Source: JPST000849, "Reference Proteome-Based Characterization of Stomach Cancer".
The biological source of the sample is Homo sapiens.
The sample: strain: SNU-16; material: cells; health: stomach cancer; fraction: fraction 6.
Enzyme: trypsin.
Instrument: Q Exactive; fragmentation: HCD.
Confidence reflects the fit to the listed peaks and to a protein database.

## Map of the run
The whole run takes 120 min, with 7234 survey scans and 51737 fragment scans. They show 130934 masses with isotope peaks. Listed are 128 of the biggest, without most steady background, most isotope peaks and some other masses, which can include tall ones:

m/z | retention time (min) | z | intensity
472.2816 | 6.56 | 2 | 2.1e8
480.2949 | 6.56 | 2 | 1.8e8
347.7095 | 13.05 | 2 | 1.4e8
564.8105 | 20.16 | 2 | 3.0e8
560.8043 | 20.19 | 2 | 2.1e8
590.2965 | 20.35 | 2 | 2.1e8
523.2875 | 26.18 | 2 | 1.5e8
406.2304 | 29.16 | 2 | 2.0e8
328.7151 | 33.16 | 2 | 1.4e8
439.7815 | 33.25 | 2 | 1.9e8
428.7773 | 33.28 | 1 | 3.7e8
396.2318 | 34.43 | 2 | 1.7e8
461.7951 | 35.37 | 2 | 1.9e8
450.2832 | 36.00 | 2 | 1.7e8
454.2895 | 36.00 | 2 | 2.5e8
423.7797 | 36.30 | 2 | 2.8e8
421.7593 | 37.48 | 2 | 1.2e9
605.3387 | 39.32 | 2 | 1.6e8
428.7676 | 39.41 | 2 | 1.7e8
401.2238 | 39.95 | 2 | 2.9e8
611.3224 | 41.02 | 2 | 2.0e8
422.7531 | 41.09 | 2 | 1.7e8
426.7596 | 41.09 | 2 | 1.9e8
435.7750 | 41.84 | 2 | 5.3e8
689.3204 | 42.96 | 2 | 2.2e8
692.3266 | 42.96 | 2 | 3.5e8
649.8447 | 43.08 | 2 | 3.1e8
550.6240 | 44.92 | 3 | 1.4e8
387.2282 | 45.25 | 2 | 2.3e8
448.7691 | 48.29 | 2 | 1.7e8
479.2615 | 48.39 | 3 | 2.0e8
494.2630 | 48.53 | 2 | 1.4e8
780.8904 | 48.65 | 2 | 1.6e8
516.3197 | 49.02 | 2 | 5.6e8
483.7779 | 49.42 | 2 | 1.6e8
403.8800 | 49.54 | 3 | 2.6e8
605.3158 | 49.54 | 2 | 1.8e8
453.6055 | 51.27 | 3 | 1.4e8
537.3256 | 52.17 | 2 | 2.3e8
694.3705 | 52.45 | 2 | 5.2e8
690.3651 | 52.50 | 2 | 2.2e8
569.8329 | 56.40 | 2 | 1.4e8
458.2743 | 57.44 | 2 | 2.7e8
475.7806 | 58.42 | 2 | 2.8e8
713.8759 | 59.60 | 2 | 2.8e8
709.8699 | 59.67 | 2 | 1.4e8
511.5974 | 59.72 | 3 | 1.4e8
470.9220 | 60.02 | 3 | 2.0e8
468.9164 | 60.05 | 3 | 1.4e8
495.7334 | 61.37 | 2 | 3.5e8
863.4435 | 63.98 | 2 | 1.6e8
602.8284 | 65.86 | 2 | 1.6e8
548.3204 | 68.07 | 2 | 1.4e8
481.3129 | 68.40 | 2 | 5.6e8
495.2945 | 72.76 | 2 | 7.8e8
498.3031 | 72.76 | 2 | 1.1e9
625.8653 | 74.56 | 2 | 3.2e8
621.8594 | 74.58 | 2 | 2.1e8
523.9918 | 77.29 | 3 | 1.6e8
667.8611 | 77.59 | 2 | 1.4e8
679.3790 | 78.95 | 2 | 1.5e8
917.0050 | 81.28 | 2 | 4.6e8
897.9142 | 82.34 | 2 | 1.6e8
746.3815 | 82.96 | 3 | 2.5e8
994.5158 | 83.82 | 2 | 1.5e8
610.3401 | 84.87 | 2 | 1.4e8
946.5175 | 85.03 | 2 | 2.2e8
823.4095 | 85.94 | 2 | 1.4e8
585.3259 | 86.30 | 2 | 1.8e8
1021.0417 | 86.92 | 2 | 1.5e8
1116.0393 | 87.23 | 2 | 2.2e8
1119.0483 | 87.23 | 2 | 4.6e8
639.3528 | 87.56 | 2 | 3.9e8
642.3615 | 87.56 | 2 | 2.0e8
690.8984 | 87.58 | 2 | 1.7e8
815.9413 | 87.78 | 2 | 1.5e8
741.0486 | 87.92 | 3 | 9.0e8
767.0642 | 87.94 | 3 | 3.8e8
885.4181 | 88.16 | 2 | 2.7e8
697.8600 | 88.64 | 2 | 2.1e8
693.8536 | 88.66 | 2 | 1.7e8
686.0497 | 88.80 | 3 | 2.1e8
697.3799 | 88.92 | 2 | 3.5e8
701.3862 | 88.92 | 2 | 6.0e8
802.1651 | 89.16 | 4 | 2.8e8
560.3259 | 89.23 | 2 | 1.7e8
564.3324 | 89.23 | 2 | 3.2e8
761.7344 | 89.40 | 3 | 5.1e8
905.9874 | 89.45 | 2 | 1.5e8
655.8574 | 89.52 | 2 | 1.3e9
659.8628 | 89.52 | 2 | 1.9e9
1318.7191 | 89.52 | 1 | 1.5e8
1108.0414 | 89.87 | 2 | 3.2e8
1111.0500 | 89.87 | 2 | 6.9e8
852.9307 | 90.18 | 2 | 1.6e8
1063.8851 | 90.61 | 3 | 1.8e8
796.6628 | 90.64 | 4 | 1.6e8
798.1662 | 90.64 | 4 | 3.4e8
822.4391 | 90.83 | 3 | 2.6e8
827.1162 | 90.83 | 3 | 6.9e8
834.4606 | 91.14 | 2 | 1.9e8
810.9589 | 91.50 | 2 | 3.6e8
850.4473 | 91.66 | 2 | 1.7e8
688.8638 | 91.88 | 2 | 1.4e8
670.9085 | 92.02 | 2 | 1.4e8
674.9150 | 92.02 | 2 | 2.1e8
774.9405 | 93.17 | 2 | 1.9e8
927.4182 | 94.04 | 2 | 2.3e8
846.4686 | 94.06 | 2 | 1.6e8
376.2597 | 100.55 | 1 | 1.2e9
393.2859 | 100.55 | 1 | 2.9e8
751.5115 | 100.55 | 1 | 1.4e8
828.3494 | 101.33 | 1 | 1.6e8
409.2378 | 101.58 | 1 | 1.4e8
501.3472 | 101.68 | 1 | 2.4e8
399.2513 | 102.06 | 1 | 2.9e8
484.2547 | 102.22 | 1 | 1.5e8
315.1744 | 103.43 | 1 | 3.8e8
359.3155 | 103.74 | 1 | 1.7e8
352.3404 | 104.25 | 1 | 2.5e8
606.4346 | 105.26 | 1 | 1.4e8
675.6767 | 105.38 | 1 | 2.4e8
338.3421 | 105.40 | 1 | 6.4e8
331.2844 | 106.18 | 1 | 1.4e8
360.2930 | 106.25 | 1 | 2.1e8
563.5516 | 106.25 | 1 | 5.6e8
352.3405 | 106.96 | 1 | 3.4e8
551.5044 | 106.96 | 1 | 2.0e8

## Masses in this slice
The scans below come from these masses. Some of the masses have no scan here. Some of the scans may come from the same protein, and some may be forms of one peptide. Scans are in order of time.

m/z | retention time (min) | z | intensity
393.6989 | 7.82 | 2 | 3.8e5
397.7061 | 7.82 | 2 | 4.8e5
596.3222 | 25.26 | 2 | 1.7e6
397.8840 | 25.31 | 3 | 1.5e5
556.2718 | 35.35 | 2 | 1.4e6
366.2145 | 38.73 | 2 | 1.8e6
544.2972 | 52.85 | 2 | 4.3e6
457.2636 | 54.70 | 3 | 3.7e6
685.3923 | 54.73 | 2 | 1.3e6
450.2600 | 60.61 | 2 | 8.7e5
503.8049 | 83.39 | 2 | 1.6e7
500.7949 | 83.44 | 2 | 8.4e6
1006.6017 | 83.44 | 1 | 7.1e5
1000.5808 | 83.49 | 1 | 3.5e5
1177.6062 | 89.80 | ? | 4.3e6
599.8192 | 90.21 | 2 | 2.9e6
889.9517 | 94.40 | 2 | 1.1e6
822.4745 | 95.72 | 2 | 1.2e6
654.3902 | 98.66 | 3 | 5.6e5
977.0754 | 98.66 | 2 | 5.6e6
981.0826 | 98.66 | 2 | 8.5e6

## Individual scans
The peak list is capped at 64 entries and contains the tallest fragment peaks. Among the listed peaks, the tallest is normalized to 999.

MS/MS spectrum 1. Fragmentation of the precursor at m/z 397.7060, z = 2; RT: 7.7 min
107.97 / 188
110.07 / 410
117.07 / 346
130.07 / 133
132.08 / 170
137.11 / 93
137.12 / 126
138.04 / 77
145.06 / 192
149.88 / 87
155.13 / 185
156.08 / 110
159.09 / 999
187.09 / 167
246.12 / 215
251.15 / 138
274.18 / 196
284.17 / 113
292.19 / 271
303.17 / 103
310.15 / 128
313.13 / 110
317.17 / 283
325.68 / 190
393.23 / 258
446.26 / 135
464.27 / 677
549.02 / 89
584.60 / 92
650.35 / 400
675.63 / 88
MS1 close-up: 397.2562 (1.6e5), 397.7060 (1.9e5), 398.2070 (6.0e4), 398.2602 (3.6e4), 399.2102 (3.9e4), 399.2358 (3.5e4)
Assigned peaks:
155.13	y1
292.19	y2
393.23	y3
464.27	y4
650.35	y5
325.68	y5²⁺
145.06	b2
137.12	y1-H2O
274.18	y2-H2O
446.26	y4-H2O
317.17	y5-NH3²⁺
313.13	b3-H2O
117.07	a2
110.07	immonium H
159.09	immonium W
Best candidate: GSWATHK(+8) - very strong
Source protein: Methionine aminopeptidase 1 (METAP1, P53582)

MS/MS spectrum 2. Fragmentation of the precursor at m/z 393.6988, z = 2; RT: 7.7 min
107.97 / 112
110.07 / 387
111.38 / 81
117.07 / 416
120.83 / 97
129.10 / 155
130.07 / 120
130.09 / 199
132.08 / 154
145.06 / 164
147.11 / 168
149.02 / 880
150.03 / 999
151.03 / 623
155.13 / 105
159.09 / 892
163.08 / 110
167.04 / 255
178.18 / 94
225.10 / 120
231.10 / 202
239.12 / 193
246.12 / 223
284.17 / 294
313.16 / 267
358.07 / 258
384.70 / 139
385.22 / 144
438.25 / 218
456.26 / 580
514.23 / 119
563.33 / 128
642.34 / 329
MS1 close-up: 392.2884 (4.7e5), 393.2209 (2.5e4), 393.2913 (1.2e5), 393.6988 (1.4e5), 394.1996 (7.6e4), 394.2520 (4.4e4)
Relative to scan 1, this peptide measures about 8.01 Da lighter. Recurring here: scan 1's b2. Moved by the same mass: that scan's y1 to 147.11, y2 to 284.17, y3 to 385.22, y4 to 456.26, y5 to 642.34.
Assigned peaks:
147.11	y1
284.17	y2
385.22	y3
456.26	y4
642.34	y5
145.06	b2
129.10	y1-H2O
130.09	y1-NH3
438.25	y4-H2O
313.16	y5-NH3²⁺
117.07	a2
384.70	p-H2O²⁺
239.12	internal-TH
110.07	immonium H
159.09	immonium W
Best candidate: GSWATHK - very strong
Source protein: Methionine aminopeptidase 1 (METAP1, P53582)

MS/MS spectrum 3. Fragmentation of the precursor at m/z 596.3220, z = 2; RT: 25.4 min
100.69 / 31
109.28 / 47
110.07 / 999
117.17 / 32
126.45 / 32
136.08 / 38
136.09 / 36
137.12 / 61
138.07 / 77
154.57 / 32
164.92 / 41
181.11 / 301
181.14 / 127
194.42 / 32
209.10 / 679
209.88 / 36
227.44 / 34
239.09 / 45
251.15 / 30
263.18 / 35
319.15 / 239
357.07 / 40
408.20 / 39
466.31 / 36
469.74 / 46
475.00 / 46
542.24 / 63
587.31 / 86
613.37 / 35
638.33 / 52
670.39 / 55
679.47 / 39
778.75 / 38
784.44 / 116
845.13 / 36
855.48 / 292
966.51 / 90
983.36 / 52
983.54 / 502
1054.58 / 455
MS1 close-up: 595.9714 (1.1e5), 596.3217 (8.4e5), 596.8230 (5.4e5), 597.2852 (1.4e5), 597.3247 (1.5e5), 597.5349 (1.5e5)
Assigned peaks:
181.14	y1
466.31	y4
613.37	y5
670.39	y6
784.44	y7
855.48	y8
983.54	y9
1054.58	y10
209.10	b2
408.20	b4
263.18	y2-NH3
966.51	y9-NH3
319.15	b3-H2O
181.11	a2
587.31	p-H2O²⁺
110.07	immonium H
Best candidate: HAQANGFSVVR(+6) - very strong
Source protein: Methionine aminopeptidase 1 (METAP1, P53582)

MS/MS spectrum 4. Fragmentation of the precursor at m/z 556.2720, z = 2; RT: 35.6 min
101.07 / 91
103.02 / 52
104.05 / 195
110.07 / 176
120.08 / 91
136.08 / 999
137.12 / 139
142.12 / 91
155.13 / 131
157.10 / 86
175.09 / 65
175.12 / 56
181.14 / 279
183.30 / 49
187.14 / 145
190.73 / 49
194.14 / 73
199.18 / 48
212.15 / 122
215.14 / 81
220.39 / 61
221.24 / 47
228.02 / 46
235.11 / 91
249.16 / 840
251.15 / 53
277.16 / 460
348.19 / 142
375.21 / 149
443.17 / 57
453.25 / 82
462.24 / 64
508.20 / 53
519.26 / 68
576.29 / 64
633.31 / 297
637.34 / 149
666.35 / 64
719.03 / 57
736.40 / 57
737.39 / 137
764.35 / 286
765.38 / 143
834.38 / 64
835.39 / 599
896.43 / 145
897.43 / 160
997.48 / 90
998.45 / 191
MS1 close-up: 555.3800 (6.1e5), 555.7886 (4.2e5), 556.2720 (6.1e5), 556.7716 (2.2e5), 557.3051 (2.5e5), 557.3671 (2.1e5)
Assigned peaks:
155.13	y1
212.15	y2
375.21	y3
462.24	y4
519.26	y5
576.29	y6
633.31	y7
764.35	y8
835.39	y9
998.45	y10
277.16	b2
348.19	b3
137.12	y1-H2O
194.14	y2-H2O
249.16	a2
235.11	internal-YA
104.05	immonium M
136.08	immonium Y
Best candidate: IYAMGGGSYGK(+8) - very strong
Source protein: Gigaxonin (GAN, Q9H2C0)

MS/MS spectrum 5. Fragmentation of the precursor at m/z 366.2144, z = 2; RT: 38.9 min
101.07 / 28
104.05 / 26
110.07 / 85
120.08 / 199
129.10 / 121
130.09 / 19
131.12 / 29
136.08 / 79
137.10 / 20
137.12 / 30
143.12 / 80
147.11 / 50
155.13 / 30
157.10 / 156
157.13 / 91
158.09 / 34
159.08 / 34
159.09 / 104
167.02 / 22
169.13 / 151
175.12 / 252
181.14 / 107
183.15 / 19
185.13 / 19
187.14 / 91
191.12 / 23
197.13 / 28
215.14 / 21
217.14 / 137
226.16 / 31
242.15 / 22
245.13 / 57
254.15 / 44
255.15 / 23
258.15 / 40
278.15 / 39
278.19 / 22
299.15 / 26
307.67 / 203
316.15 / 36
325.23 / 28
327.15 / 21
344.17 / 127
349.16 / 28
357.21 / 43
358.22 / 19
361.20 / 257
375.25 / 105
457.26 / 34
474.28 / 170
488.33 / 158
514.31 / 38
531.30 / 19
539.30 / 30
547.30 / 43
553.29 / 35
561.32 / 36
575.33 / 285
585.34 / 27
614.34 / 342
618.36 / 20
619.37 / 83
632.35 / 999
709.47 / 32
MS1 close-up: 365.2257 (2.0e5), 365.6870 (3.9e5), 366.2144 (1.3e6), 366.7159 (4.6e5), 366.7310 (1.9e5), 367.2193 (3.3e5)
Assigned peaks:
185.13	y1
561.32	y5
632.35	y6
242.15	b3
547.30	b6
143.12	a2
357.21	p-H2O²⁺
110.07	immonium H
Best candidate: VAAAHPR(+10) - weak
Source protein: Sarcosine dehydrogenase, mitochondrial (SARDH, Q9UL12), if the peptide is right

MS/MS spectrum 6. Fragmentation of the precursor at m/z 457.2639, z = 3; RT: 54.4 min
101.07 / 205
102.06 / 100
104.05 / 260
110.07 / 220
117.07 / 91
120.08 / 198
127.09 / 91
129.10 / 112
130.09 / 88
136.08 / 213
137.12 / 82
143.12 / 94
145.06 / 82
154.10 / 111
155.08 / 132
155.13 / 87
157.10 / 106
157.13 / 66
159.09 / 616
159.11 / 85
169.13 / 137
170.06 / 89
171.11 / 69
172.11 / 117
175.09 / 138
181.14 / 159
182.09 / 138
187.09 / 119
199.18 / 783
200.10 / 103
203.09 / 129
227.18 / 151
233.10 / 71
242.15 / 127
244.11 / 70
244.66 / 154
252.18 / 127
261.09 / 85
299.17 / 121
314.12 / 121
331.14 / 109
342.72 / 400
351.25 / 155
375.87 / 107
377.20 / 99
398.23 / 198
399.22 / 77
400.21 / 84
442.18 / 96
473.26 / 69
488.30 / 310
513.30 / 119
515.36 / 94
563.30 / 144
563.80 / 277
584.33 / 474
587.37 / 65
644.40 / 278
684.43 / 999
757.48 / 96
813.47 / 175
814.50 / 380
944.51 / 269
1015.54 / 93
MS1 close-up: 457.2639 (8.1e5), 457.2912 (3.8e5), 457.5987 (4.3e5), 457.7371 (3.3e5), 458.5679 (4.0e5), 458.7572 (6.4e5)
Assigned peaks:
181.14	y1
252.18	y2
351.25	y3
488.30	y4
244.66	y4²⁺
587.37	y5
684.43	y6
342.72	y6²⁺
813.47	y7
944.51	y8
227.18	b2
398.23	y7-H2O²⁺
563.30	y10-H2O²⁺
563.80	y10-NH3²⁺
199.18	a2
143.12	internal-VA-CO
171.11	internal-VA
172.11	internal-QA-CO
175.09	internal-AM-CO
200.10	internal-QA
203.09	internal-AM
233.10	internal-ME-CO
242.15	internal-LQ
261.09	internal-ME
331.14	internal-QAM
101.07	immonium Q
102.06	immonium E
104.05	immonium M
110.07	immonium H
Best candidate: LLQAMEPVHVAR(+6) - very strong
Source protein: 26S proteasome non-ATPase regulatory subunit 5 (PSMD5, Q16401)

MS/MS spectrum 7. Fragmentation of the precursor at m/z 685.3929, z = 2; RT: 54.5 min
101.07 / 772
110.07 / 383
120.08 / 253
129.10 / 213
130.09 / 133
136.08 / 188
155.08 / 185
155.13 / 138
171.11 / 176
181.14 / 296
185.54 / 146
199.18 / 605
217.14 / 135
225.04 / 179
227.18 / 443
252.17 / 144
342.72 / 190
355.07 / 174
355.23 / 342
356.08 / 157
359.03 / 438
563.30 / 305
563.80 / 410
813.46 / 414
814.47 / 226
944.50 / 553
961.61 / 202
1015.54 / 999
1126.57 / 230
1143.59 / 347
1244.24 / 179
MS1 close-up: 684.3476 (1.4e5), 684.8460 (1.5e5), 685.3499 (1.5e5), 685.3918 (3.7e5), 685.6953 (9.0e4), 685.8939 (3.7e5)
Same neutral mass as scan 6, in a different charge state and at about the same time. Shared peaks include scan 6's b2, y1, y2, y6²⁺, y7 and y8.
Assigned peaks:
181.14	y1
252.17	y2
342.72	y6²⁺
813.46	y7
944.50	y8
1015.54	y9
1143.59	y10
227.18	b2
355.23	b3
1126.57	y10-NH3
563.30	y10-H2O²⁺
563.80	y10-NH3²⁺
199.18	a2
171.11	internal-VA
101.07	immonium Q
110.07	immonium H
Best candidate: LLQAMEPVHVAR(+6) - very strong
Source protein: 26S proteasome non-ATPase regulatory subunit 5 (PSMD5, Q16401)

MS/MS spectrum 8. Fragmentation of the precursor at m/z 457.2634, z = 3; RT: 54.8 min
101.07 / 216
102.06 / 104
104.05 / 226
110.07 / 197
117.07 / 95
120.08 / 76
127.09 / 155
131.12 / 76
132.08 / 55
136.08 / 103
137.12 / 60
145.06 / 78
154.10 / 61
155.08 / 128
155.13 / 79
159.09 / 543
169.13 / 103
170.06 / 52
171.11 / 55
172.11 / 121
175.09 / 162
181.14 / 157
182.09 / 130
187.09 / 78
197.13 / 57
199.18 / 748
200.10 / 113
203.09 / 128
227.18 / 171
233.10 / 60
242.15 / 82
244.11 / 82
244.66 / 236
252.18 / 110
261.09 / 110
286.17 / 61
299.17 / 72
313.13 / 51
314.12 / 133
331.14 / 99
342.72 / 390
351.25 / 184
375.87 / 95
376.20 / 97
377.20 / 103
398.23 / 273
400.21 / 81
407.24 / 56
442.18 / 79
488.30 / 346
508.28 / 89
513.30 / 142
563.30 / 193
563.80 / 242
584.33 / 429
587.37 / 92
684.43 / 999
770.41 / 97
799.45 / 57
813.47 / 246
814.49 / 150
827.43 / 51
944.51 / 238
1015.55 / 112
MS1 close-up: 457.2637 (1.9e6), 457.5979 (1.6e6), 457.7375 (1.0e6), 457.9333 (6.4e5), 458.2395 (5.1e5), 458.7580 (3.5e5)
The same precursor as scan 6 and at about the same time. The peaks in common include scan 6's y3, y4, y4²⁺, y5, y6, y6²⁺, y7 and y8.
Assigned peaks:
181.14	y1
252.18	y2
351.25	y3
488.30	y4
244.66	y4²⁺
587.37	y5
684.43	y6
342.72	y6²⁺
813.47	y7
407.24	y7²⁺
944.51	y8
1015.55	y9
508.28	y9²⁺
227.18	b2
398.23	y7-H2O²⁺
563.30	y10-H2O²⁺
563.80	y10-NH3²⁺
199.18	a2
169.13	internal-PV-CO
171.11	internal-VA
172.11	internal-QA-CO
175.09	internal-AM-CO
197.13	internal-PV
200.10	internal-QA
203.09	internal-AM
233.10	internal-ME-CO
242.15	internal-LQ
261.09	internal-ME
331.14	internal-QAM
101.07	immonium Q
102.06	immonium E
104.05	immonium M
110.07	immonium H
Best candidate: LLQAMEPVHVAR(+6) - very strong
Source protein: 26S proteasome non-ATPase regulatory subunit 5 (PSMD5, Q16401)

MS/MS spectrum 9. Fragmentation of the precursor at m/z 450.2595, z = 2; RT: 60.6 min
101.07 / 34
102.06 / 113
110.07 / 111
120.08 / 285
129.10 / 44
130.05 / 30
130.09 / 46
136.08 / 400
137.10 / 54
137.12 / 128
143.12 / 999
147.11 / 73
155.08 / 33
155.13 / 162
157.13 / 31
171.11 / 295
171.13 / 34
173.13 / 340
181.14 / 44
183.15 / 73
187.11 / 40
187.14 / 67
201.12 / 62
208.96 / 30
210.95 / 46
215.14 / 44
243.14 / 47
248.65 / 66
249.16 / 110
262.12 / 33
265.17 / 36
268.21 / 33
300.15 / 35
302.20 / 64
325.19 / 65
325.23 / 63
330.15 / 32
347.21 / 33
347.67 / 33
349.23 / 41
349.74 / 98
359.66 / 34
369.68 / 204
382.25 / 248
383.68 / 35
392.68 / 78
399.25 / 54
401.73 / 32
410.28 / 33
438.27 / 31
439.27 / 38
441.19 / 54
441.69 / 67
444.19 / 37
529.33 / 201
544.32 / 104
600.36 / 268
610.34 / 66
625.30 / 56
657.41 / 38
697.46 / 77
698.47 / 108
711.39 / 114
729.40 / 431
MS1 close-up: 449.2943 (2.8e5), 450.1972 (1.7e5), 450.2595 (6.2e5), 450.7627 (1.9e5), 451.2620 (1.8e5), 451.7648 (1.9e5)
Assigned peaks:
155.13	y1
268.21	y2
325.23	y3
382.25	y4
529.33	y5
265.17	y5²⁺
600.36	y6
729.40	y7
171.11	b2
300.15	b3
137.12	y1-H2O
711.39	y7-H2O
143.12	a2
215.14	internal-LE-CO
243.14	internal-LE
262.12	internal-FGG
102.06	immonium E
120.08	immonium F
Best candidate: GLEAFGGLK(+8) - very strong
Source protein: Hydroxymethylglutaryl-CoA synthase, mitochondrial (HMGCS2, P54868)

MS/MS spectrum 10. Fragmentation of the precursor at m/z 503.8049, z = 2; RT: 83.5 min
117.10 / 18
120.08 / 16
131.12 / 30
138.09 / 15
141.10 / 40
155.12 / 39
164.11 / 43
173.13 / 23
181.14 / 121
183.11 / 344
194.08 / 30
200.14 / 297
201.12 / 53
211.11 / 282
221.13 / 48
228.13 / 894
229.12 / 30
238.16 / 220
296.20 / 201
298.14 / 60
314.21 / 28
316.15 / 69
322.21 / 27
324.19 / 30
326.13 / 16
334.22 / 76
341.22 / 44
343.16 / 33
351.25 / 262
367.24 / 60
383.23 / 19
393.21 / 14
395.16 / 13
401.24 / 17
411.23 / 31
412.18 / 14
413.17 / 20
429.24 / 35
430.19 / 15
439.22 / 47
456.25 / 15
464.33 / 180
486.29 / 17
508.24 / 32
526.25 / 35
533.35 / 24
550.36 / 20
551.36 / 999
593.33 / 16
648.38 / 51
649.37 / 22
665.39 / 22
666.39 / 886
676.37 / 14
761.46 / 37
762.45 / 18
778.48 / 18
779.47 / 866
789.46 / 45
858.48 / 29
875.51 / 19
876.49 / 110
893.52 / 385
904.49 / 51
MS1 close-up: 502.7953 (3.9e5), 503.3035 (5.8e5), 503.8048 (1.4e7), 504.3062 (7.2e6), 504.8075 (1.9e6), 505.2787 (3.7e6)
Assigned peaks:
181.14	y1
238.16	y2
351.25	y3
464.33	y4
551.36	y5
666.39	y6
779.47	y7
893.52	y8
228.13	b2
341.22	b3
456.25	b4
164.11	y1-NH3
221.13	y2-NH3
334.22	y3-NH3
533.35	y5-H2O
648.38	y6-H2O
761.46	y7-H2O
762.45	y7-NH3
875.51	y8-H2O
876.49	y8-NH3
211.11	b2-NH3
324.19	b3-NH3
439.22	b4-NH3
526.25	b5-NH3
200.14	a2
173.13	internal-SI-CO
183.11	internal-SI-H2O
201.12	internal-SI
229.12	internal-LD
296.20	internal-SII-H2O
298.14	internal-LDS-H2O
314.21	internal-SII
316.15	internal-LDS
343.16	internal-NLD
429.24	internal-LDSI
Best candidate: LNLDSIIGR(+6) - very strong
Source protein: Serine/threonine-protein phosphatase PP1-alpha catalytic subunit (PPP1CA, P62136)

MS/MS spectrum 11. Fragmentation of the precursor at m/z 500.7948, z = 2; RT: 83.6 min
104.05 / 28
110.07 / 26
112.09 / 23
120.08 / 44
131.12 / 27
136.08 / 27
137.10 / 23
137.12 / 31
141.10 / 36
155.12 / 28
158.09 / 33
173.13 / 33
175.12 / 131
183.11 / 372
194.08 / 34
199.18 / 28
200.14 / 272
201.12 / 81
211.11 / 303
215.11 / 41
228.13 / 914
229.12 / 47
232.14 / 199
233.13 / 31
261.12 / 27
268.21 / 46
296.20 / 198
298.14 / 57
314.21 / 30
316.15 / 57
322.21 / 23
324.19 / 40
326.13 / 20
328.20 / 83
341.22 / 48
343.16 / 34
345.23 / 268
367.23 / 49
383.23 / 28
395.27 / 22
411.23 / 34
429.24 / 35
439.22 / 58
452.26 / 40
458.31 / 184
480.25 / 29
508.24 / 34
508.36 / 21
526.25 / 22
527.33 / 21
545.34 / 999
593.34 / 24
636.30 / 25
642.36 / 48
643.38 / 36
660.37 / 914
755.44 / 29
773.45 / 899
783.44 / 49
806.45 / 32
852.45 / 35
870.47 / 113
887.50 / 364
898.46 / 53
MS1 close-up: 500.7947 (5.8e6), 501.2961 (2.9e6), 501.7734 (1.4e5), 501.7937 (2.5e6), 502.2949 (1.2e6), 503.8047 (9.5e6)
Compared with scan 10, this peptide measures about 6.02 Da lighter. Recurring here: that scan's b2 and b3. Moved by the same mass: that scan's y1 to 175.12, y2 to 232.14, y3 to 345.23, y4 to 458.31, y5 to 545.34.
Assigned peaks:
175.12	y1
232.14	y2
345.23	y3
458.31	y4
545.34	y5
660.37	y6
773.45	y7
887.50	y8
228.13	b2
341.22	b3
158.09	y1-NH3
215.11	y2-NH3
328.20	y3-NH3
527.33	y5-H2O
642.36	y6-H2O
755.44	y7-H2O
870.47	y8-NH3
211.11	b2-NH3
324.19	b3-NH3
439.22	b4-NH3
526.25	b5-NH3
200.14	a2
173.13	internal-SI-CO
183.11	internal-SI-H2O
201.12	internal-SI
229.12	internal-LD
296.20	internal-SII-H2O
298.14	internal-LDS-H2O
314.21	internal-SII
316.15	internal-LDS
343.16	internal-NLD
429.24	internal-LDSI
112.09	immonium R-NH3
Best candidate: LNLDSIIGR - very strong
Source protein: Serine/threonine-protein phosphatase PP1-alpha catalytic subunit (PPP1CA, P62136)

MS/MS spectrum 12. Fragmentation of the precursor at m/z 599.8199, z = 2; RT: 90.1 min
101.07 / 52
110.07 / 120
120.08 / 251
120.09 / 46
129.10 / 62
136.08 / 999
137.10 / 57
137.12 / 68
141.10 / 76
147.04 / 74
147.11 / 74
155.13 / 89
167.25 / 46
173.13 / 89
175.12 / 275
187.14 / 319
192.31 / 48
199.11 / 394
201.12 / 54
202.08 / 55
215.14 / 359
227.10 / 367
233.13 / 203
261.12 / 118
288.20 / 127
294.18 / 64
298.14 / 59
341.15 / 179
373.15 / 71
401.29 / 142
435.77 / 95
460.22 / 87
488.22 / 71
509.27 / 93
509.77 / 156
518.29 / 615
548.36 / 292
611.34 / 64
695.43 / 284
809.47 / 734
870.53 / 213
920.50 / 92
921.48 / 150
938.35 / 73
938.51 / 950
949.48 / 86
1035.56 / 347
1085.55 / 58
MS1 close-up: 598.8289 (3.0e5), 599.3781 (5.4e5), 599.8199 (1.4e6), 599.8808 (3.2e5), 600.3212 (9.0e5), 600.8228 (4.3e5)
Assigned peaks:
175.12	y1
288.20	y2
401.29	y3
548.36	y4
695.43	y5
809.47	y6
938.51	y7
1035.56	y8
518.29	y8²⁺
261.12	b2
920.50	y7-H2O
921.48	y7-NH3
509.77	y8-NH3²⁺
233.13	a2
199.11	internal-PE-CO
227.10	internal-PE
341.15	internal-PEN
488.22	internal-PENF
120.08	immonium F
136.08	immonium Y
Best candidate: YPENFFLLR - very strong
Source protein: Serine/threonine-protein phosphatase PP1-alpha catalytic subunit (PPP1CA, P62136) (or a close relative)

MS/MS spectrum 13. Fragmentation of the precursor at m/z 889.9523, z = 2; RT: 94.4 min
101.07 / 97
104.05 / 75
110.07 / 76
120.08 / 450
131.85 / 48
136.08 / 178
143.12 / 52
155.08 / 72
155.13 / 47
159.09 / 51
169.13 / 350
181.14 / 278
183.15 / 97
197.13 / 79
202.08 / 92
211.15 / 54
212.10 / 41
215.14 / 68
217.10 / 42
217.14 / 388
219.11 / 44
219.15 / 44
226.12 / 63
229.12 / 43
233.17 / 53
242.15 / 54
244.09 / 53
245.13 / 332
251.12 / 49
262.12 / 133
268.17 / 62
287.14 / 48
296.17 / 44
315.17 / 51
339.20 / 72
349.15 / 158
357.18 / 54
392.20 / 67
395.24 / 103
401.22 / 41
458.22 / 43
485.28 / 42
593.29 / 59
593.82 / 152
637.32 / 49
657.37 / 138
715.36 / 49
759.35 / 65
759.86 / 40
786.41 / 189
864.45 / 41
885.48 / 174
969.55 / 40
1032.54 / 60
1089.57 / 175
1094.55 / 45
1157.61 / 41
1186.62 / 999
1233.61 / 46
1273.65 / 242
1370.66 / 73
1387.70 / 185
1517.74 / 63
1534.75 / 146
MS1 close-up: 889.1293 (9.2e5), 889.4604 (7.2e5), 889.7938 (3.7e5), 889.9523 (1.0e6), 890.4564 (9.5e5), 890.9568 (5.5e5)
Assigned peaks:
181.14	y1
296.17	y2
395.24	y3
657.37	y5
786.41	y6
885.48	y7
1032.54	y8
1089.57	y9
1186.62	y10
593.82	y10²⁺
1273.65	y11
1387.70	y12
245.13	b2
392.20	b3
1517.74	y13-NH3
217.14	a2
155.08	internal-PG
202.08	internal-NS
229.12	internal-VE
262.12	internal-FN
349.15	internal-FNS
401.22	internal-PGFV
104.05	immonium M
120.08	immonium F
136.08	immonium Y
Best candidate: LMFNSPGFVEYVVDR(+6) - very strong
Source protein: 26S proteasome non-ATPase regulatory subunit 5 (PSMD5, Q16401)

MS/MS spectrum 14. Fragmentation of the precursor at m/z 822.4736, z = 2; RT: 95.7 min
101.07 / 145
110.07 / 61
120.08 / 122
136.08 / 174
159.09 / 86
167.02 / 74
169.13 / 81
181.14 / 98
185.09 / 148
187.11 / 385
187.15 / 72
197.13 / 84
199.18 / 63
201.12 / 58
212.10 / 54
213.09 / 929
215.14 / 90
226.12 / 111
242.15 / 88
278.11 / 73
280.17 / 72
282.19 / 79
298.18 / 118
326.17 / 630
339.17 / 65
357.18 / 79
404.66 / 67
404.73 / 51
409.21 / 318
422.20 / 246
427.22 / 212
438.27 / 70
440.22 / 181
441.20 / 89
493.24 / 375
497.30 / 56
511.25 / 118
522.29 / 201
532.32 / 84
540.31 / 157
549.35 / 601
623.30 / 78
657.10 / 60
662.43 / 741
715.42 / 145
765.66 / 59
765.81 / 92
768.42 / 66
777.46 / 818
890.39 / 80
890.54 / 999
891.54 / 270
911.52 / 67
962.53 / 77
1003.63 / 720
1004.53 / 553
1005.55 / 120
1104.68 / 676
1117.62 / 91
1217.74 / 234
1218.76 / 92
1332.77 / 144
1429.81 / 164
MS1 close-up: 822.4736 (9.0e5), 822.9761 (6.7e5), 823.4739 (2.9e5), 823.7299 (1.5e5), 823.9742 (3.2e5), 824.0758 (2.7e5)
Assigned peaks:
181.14	y1
282.19	y2
549.35	y5
662.43	y6
777.46	y7
890.54	y8
1003.63	y9
1104.68	y10
1332.77	y12
715.42	y13²⁺
532.32	y5-NH3
623.30	b6-H2O
187.11	a2
169.13	internal-VP-CO
185.09	internal-PD-CO
187.15	internal-LT-CO
197.13	internal-VP
213.09	internal-PD
215.14	internal-LT
326.17	internal-PDL
427.22	internal-PDLT
540.31	internal-PDLTL
Best candidate: DVPDLTLIDLPGITR(+6) - very strong
Source protein: Interferon-induced GTP-binding protein Mx1 (MX1, P20591)

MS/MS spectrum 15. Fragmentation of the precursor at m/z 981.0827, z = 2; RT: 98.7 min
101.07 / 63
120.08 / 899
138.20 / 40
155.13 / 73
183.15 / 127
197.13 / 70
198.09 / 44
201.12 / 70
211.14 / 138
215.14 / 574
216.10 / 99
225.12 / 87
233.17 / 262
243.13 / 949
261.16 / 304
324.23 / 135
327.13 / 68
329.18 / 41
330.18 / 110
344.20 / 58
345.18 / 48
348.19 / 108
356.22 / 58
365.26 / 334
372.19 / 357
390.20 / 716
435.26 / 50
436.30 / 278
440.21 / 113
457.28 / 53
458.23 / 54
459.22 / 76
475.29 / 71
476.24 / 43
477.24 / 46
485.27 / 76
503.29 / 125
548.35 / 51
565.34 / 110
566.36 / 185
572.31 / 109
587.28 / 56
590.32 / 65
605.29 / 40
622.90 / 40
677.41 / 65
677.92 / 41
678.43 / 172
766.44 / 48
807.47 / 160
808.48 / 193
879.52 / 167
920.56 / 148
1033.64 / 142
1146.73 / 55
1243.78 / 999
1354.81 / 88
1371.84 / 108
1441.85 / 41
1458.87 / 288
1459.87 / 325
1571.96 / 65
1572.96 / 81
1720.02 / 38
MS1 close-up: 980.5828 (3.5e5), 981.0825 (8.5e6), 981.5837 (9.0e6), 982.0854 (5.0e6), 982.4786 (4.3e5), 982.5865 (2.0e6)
Assigned peaks:
155.13	y1
365.26	y3
436.30	y4
565.34	y5
678.43	y6
807.47	y7
920.56	y8
1033.64	y9
1146.73	y10
1243.78	y11
1371.84	y12
1458.87	y13
1571.96	y14
243.13	b2
390.20	b3
503.29	b4
590.32	b5
1354.81	y12-NH3
1441.85	y13-NH3
225.12	b2-H2O
372.19	b3-H2O
485.27	b4-H2O
572.31	b5-H2O
215.14	a2
475.29	a4
183.15	internal-PI-CO
198.09	internal-SQ-H2O
201.12	internal-LS
211.14	internal-PI
216.10	internal-SQ
233.17	internal-IF-CO
261.16	internal-IF
324.23	internal-PIL
329.18	internal-LSQ
330.18	internal-FLS-H2O
348.19	internal-FLS
356.22	internal-LLE
566.36	internal-PILLE
101.07	immonium Q
120.08	immonium F
1459.87	y13 13C
1572.96	y14 13C
Best candidate: EIFLSQPILLELEAPLK(+8) - very strong
Source protein: Serine/threonine-protein phosphatase PP1-alpha catalytic subunit (PPP1CA, P62136) (or a close relative)

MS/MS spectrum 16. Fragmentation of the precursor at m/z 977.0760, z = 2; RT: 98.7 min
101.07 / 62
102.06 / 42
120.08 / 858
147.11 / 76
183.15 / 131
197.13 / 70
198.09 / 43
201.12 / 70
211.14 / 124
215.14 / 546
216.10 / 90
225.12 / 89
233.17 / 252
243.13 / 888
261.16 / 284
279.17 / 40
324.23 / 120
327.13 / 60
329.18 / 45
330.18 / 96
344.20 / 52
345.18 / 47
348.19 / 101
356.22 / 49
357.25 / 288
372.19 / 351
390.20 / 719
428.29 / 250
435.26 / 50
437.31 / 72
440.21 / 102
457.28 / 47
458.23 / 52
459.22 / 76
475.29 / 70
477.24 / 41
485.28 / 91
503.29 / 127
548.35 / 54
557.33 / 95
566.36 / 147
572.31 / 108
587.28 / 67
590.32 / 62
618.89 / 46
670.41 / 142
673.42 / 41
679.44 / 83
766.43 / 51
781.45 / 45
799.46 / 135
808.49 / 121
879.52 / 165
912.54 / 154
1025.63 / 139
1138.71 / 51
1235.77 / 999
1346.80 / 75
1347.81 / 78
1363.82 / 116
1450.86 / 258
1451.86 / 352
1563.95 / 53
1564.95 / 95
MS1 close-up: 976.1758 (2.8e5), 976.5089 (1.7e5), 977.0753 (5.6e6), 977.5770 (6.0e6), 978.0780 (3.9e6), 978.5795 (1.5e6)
Against scan 15, this peptide measures about 8.01 Da lighter. The peaks in common include that scan's b2, b3, b4 and b5. Moved by the same mass: that scan's y1 to 147.11, y3 to 357.25, y4 to 428.29, y5 to 557.33, y6 to 670.41.
Assigned peaks:
147.11	y1
357.25	y3
428.29	y4
557.33	y5
670.41	y6
799.46	y7
912.54	y8
1025.63	y9
1138.71	y10
1235.77	y11
1363.82	y12
1450.86	y13
1563.95	y14
243.13	b2
390.20	b3
503.29	b4
590.32	b5
781.45	y7-H2O
1346.80	y12-NH3
673.42	y12-H2O²⁺
225.12	b2-H2O
372.19	b3-H2O
485.28	b4-H2O
572.31	b5-H2O
102.06	a1
215.14	a2
475.29	a4
183.15	internal-PI-CO
198.09	internal-SQ-H2O
201.12	internal-LS
211.14	internal-PI
216.10	internal-SQ
233.17	internal-IF-CO
261.16	internal-IF
324.23	internal-PIL
329.18	internal-LSQ
330.18	internal-FLS-H2O
348.19	internal-FLS
356.22	internal-LLE
437.31	internal-PILL
566.36	internal-PILLE
679.44	internal-PILLEL
101.07	immonium Q
120.08	immonium F
1347.81	y12-NH3 13C
1451.86	y13 13C
1564.95	y14 13C
Best candidate: EIFLSQPILLELEAPLK - very strong
Source protein: Serine/threonine-protein phosphatase PP1-alpha catalytic subunit (PPP1CA, P62136) (or a close relative)

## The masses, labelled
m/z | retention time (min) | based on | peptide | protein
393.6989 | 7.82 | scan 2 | GSWATHK | METAP1
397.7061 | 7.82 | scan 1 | GSWATHK(+8) | METAP1
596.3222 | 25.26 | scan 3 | HAQANGFSVVR(+6) | METAP1
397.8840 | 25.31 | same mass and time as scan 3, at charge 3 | HAQANGFSVVR(+6) | METAP1
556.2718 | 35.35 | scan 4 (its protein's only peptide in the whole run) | IYAMGGGSYGK(+8) | GAN (rests on one peptide)
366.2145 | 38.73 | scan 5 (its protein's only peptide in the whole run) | VAAAHPR(+10) (only a guess) | SARDH, if the peptide is right (rests on one peptide)
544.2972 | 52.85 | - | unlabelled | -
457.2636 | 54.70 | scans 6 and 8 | LLQAMEPVHVAR(+6) | PSMD5
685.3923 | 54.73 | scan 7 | LLQAMEPVHVAR(+6) | PSMD5
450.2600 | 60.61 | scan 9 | GLEAFGGLK(+8) | HMGCS2
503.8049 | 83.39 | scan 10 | LNLDSIIGR(+6) | PPP1CA
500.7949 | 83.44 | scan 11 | LNLDSIIGR | PPP1CA
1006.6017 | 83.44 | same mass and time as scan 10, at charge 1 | LNLDSIIGR(+6) | PPP1CA
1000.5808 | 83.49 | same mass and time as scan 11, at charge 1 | LNLDSIIGR | PPP1CA
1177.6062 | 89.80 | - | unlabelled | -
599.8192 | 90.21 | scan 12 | YPENFFLLR | PPP1CA (or a close relative)
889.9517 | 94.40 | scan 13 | LMFNSPGFVEYVVDR(+6) | PSMD5
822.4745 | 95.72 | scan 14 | DVPDLTLIDLPGITR(+6) | MX1
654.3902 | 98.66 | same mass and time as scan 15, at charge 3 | EIFLSQPILLELEAPLK(+8) | PPP1CA (or a close relative)
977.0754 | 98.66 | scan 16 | EIFLSQPILLELEAPLK | PPP1CA (or a close relative)
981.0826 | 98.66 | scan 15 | EIFLSQPILLELEAPLK(+8) | PPP1CA (or a close relative)

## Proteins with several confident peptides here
- Scans 1, 2 and 3: 2 peptides of Methionine aminopeptidase 1 (METAP1, P53582). These scans cover residues 43-49 and 279-289 of its 386 residues.
- Scans 6, 7, 8 and 13: 2 peptides of 26S proteasome non-ATPase regulatory subunit 5 (PSMD5, Q16401). These scans cover residues 71-82 and 430-444 of its 504 residues.
- Scans 10, 11, 12, 15 and 16: 3 peptides of Serine/threonine-protein phosphatase PP1-alpha catalytic subunit (PPP1CA, P62136). These scans cover residues 7-15, 44-60 and 114-122 of its 330 residues. 2 of the peptides could also come from a close relative.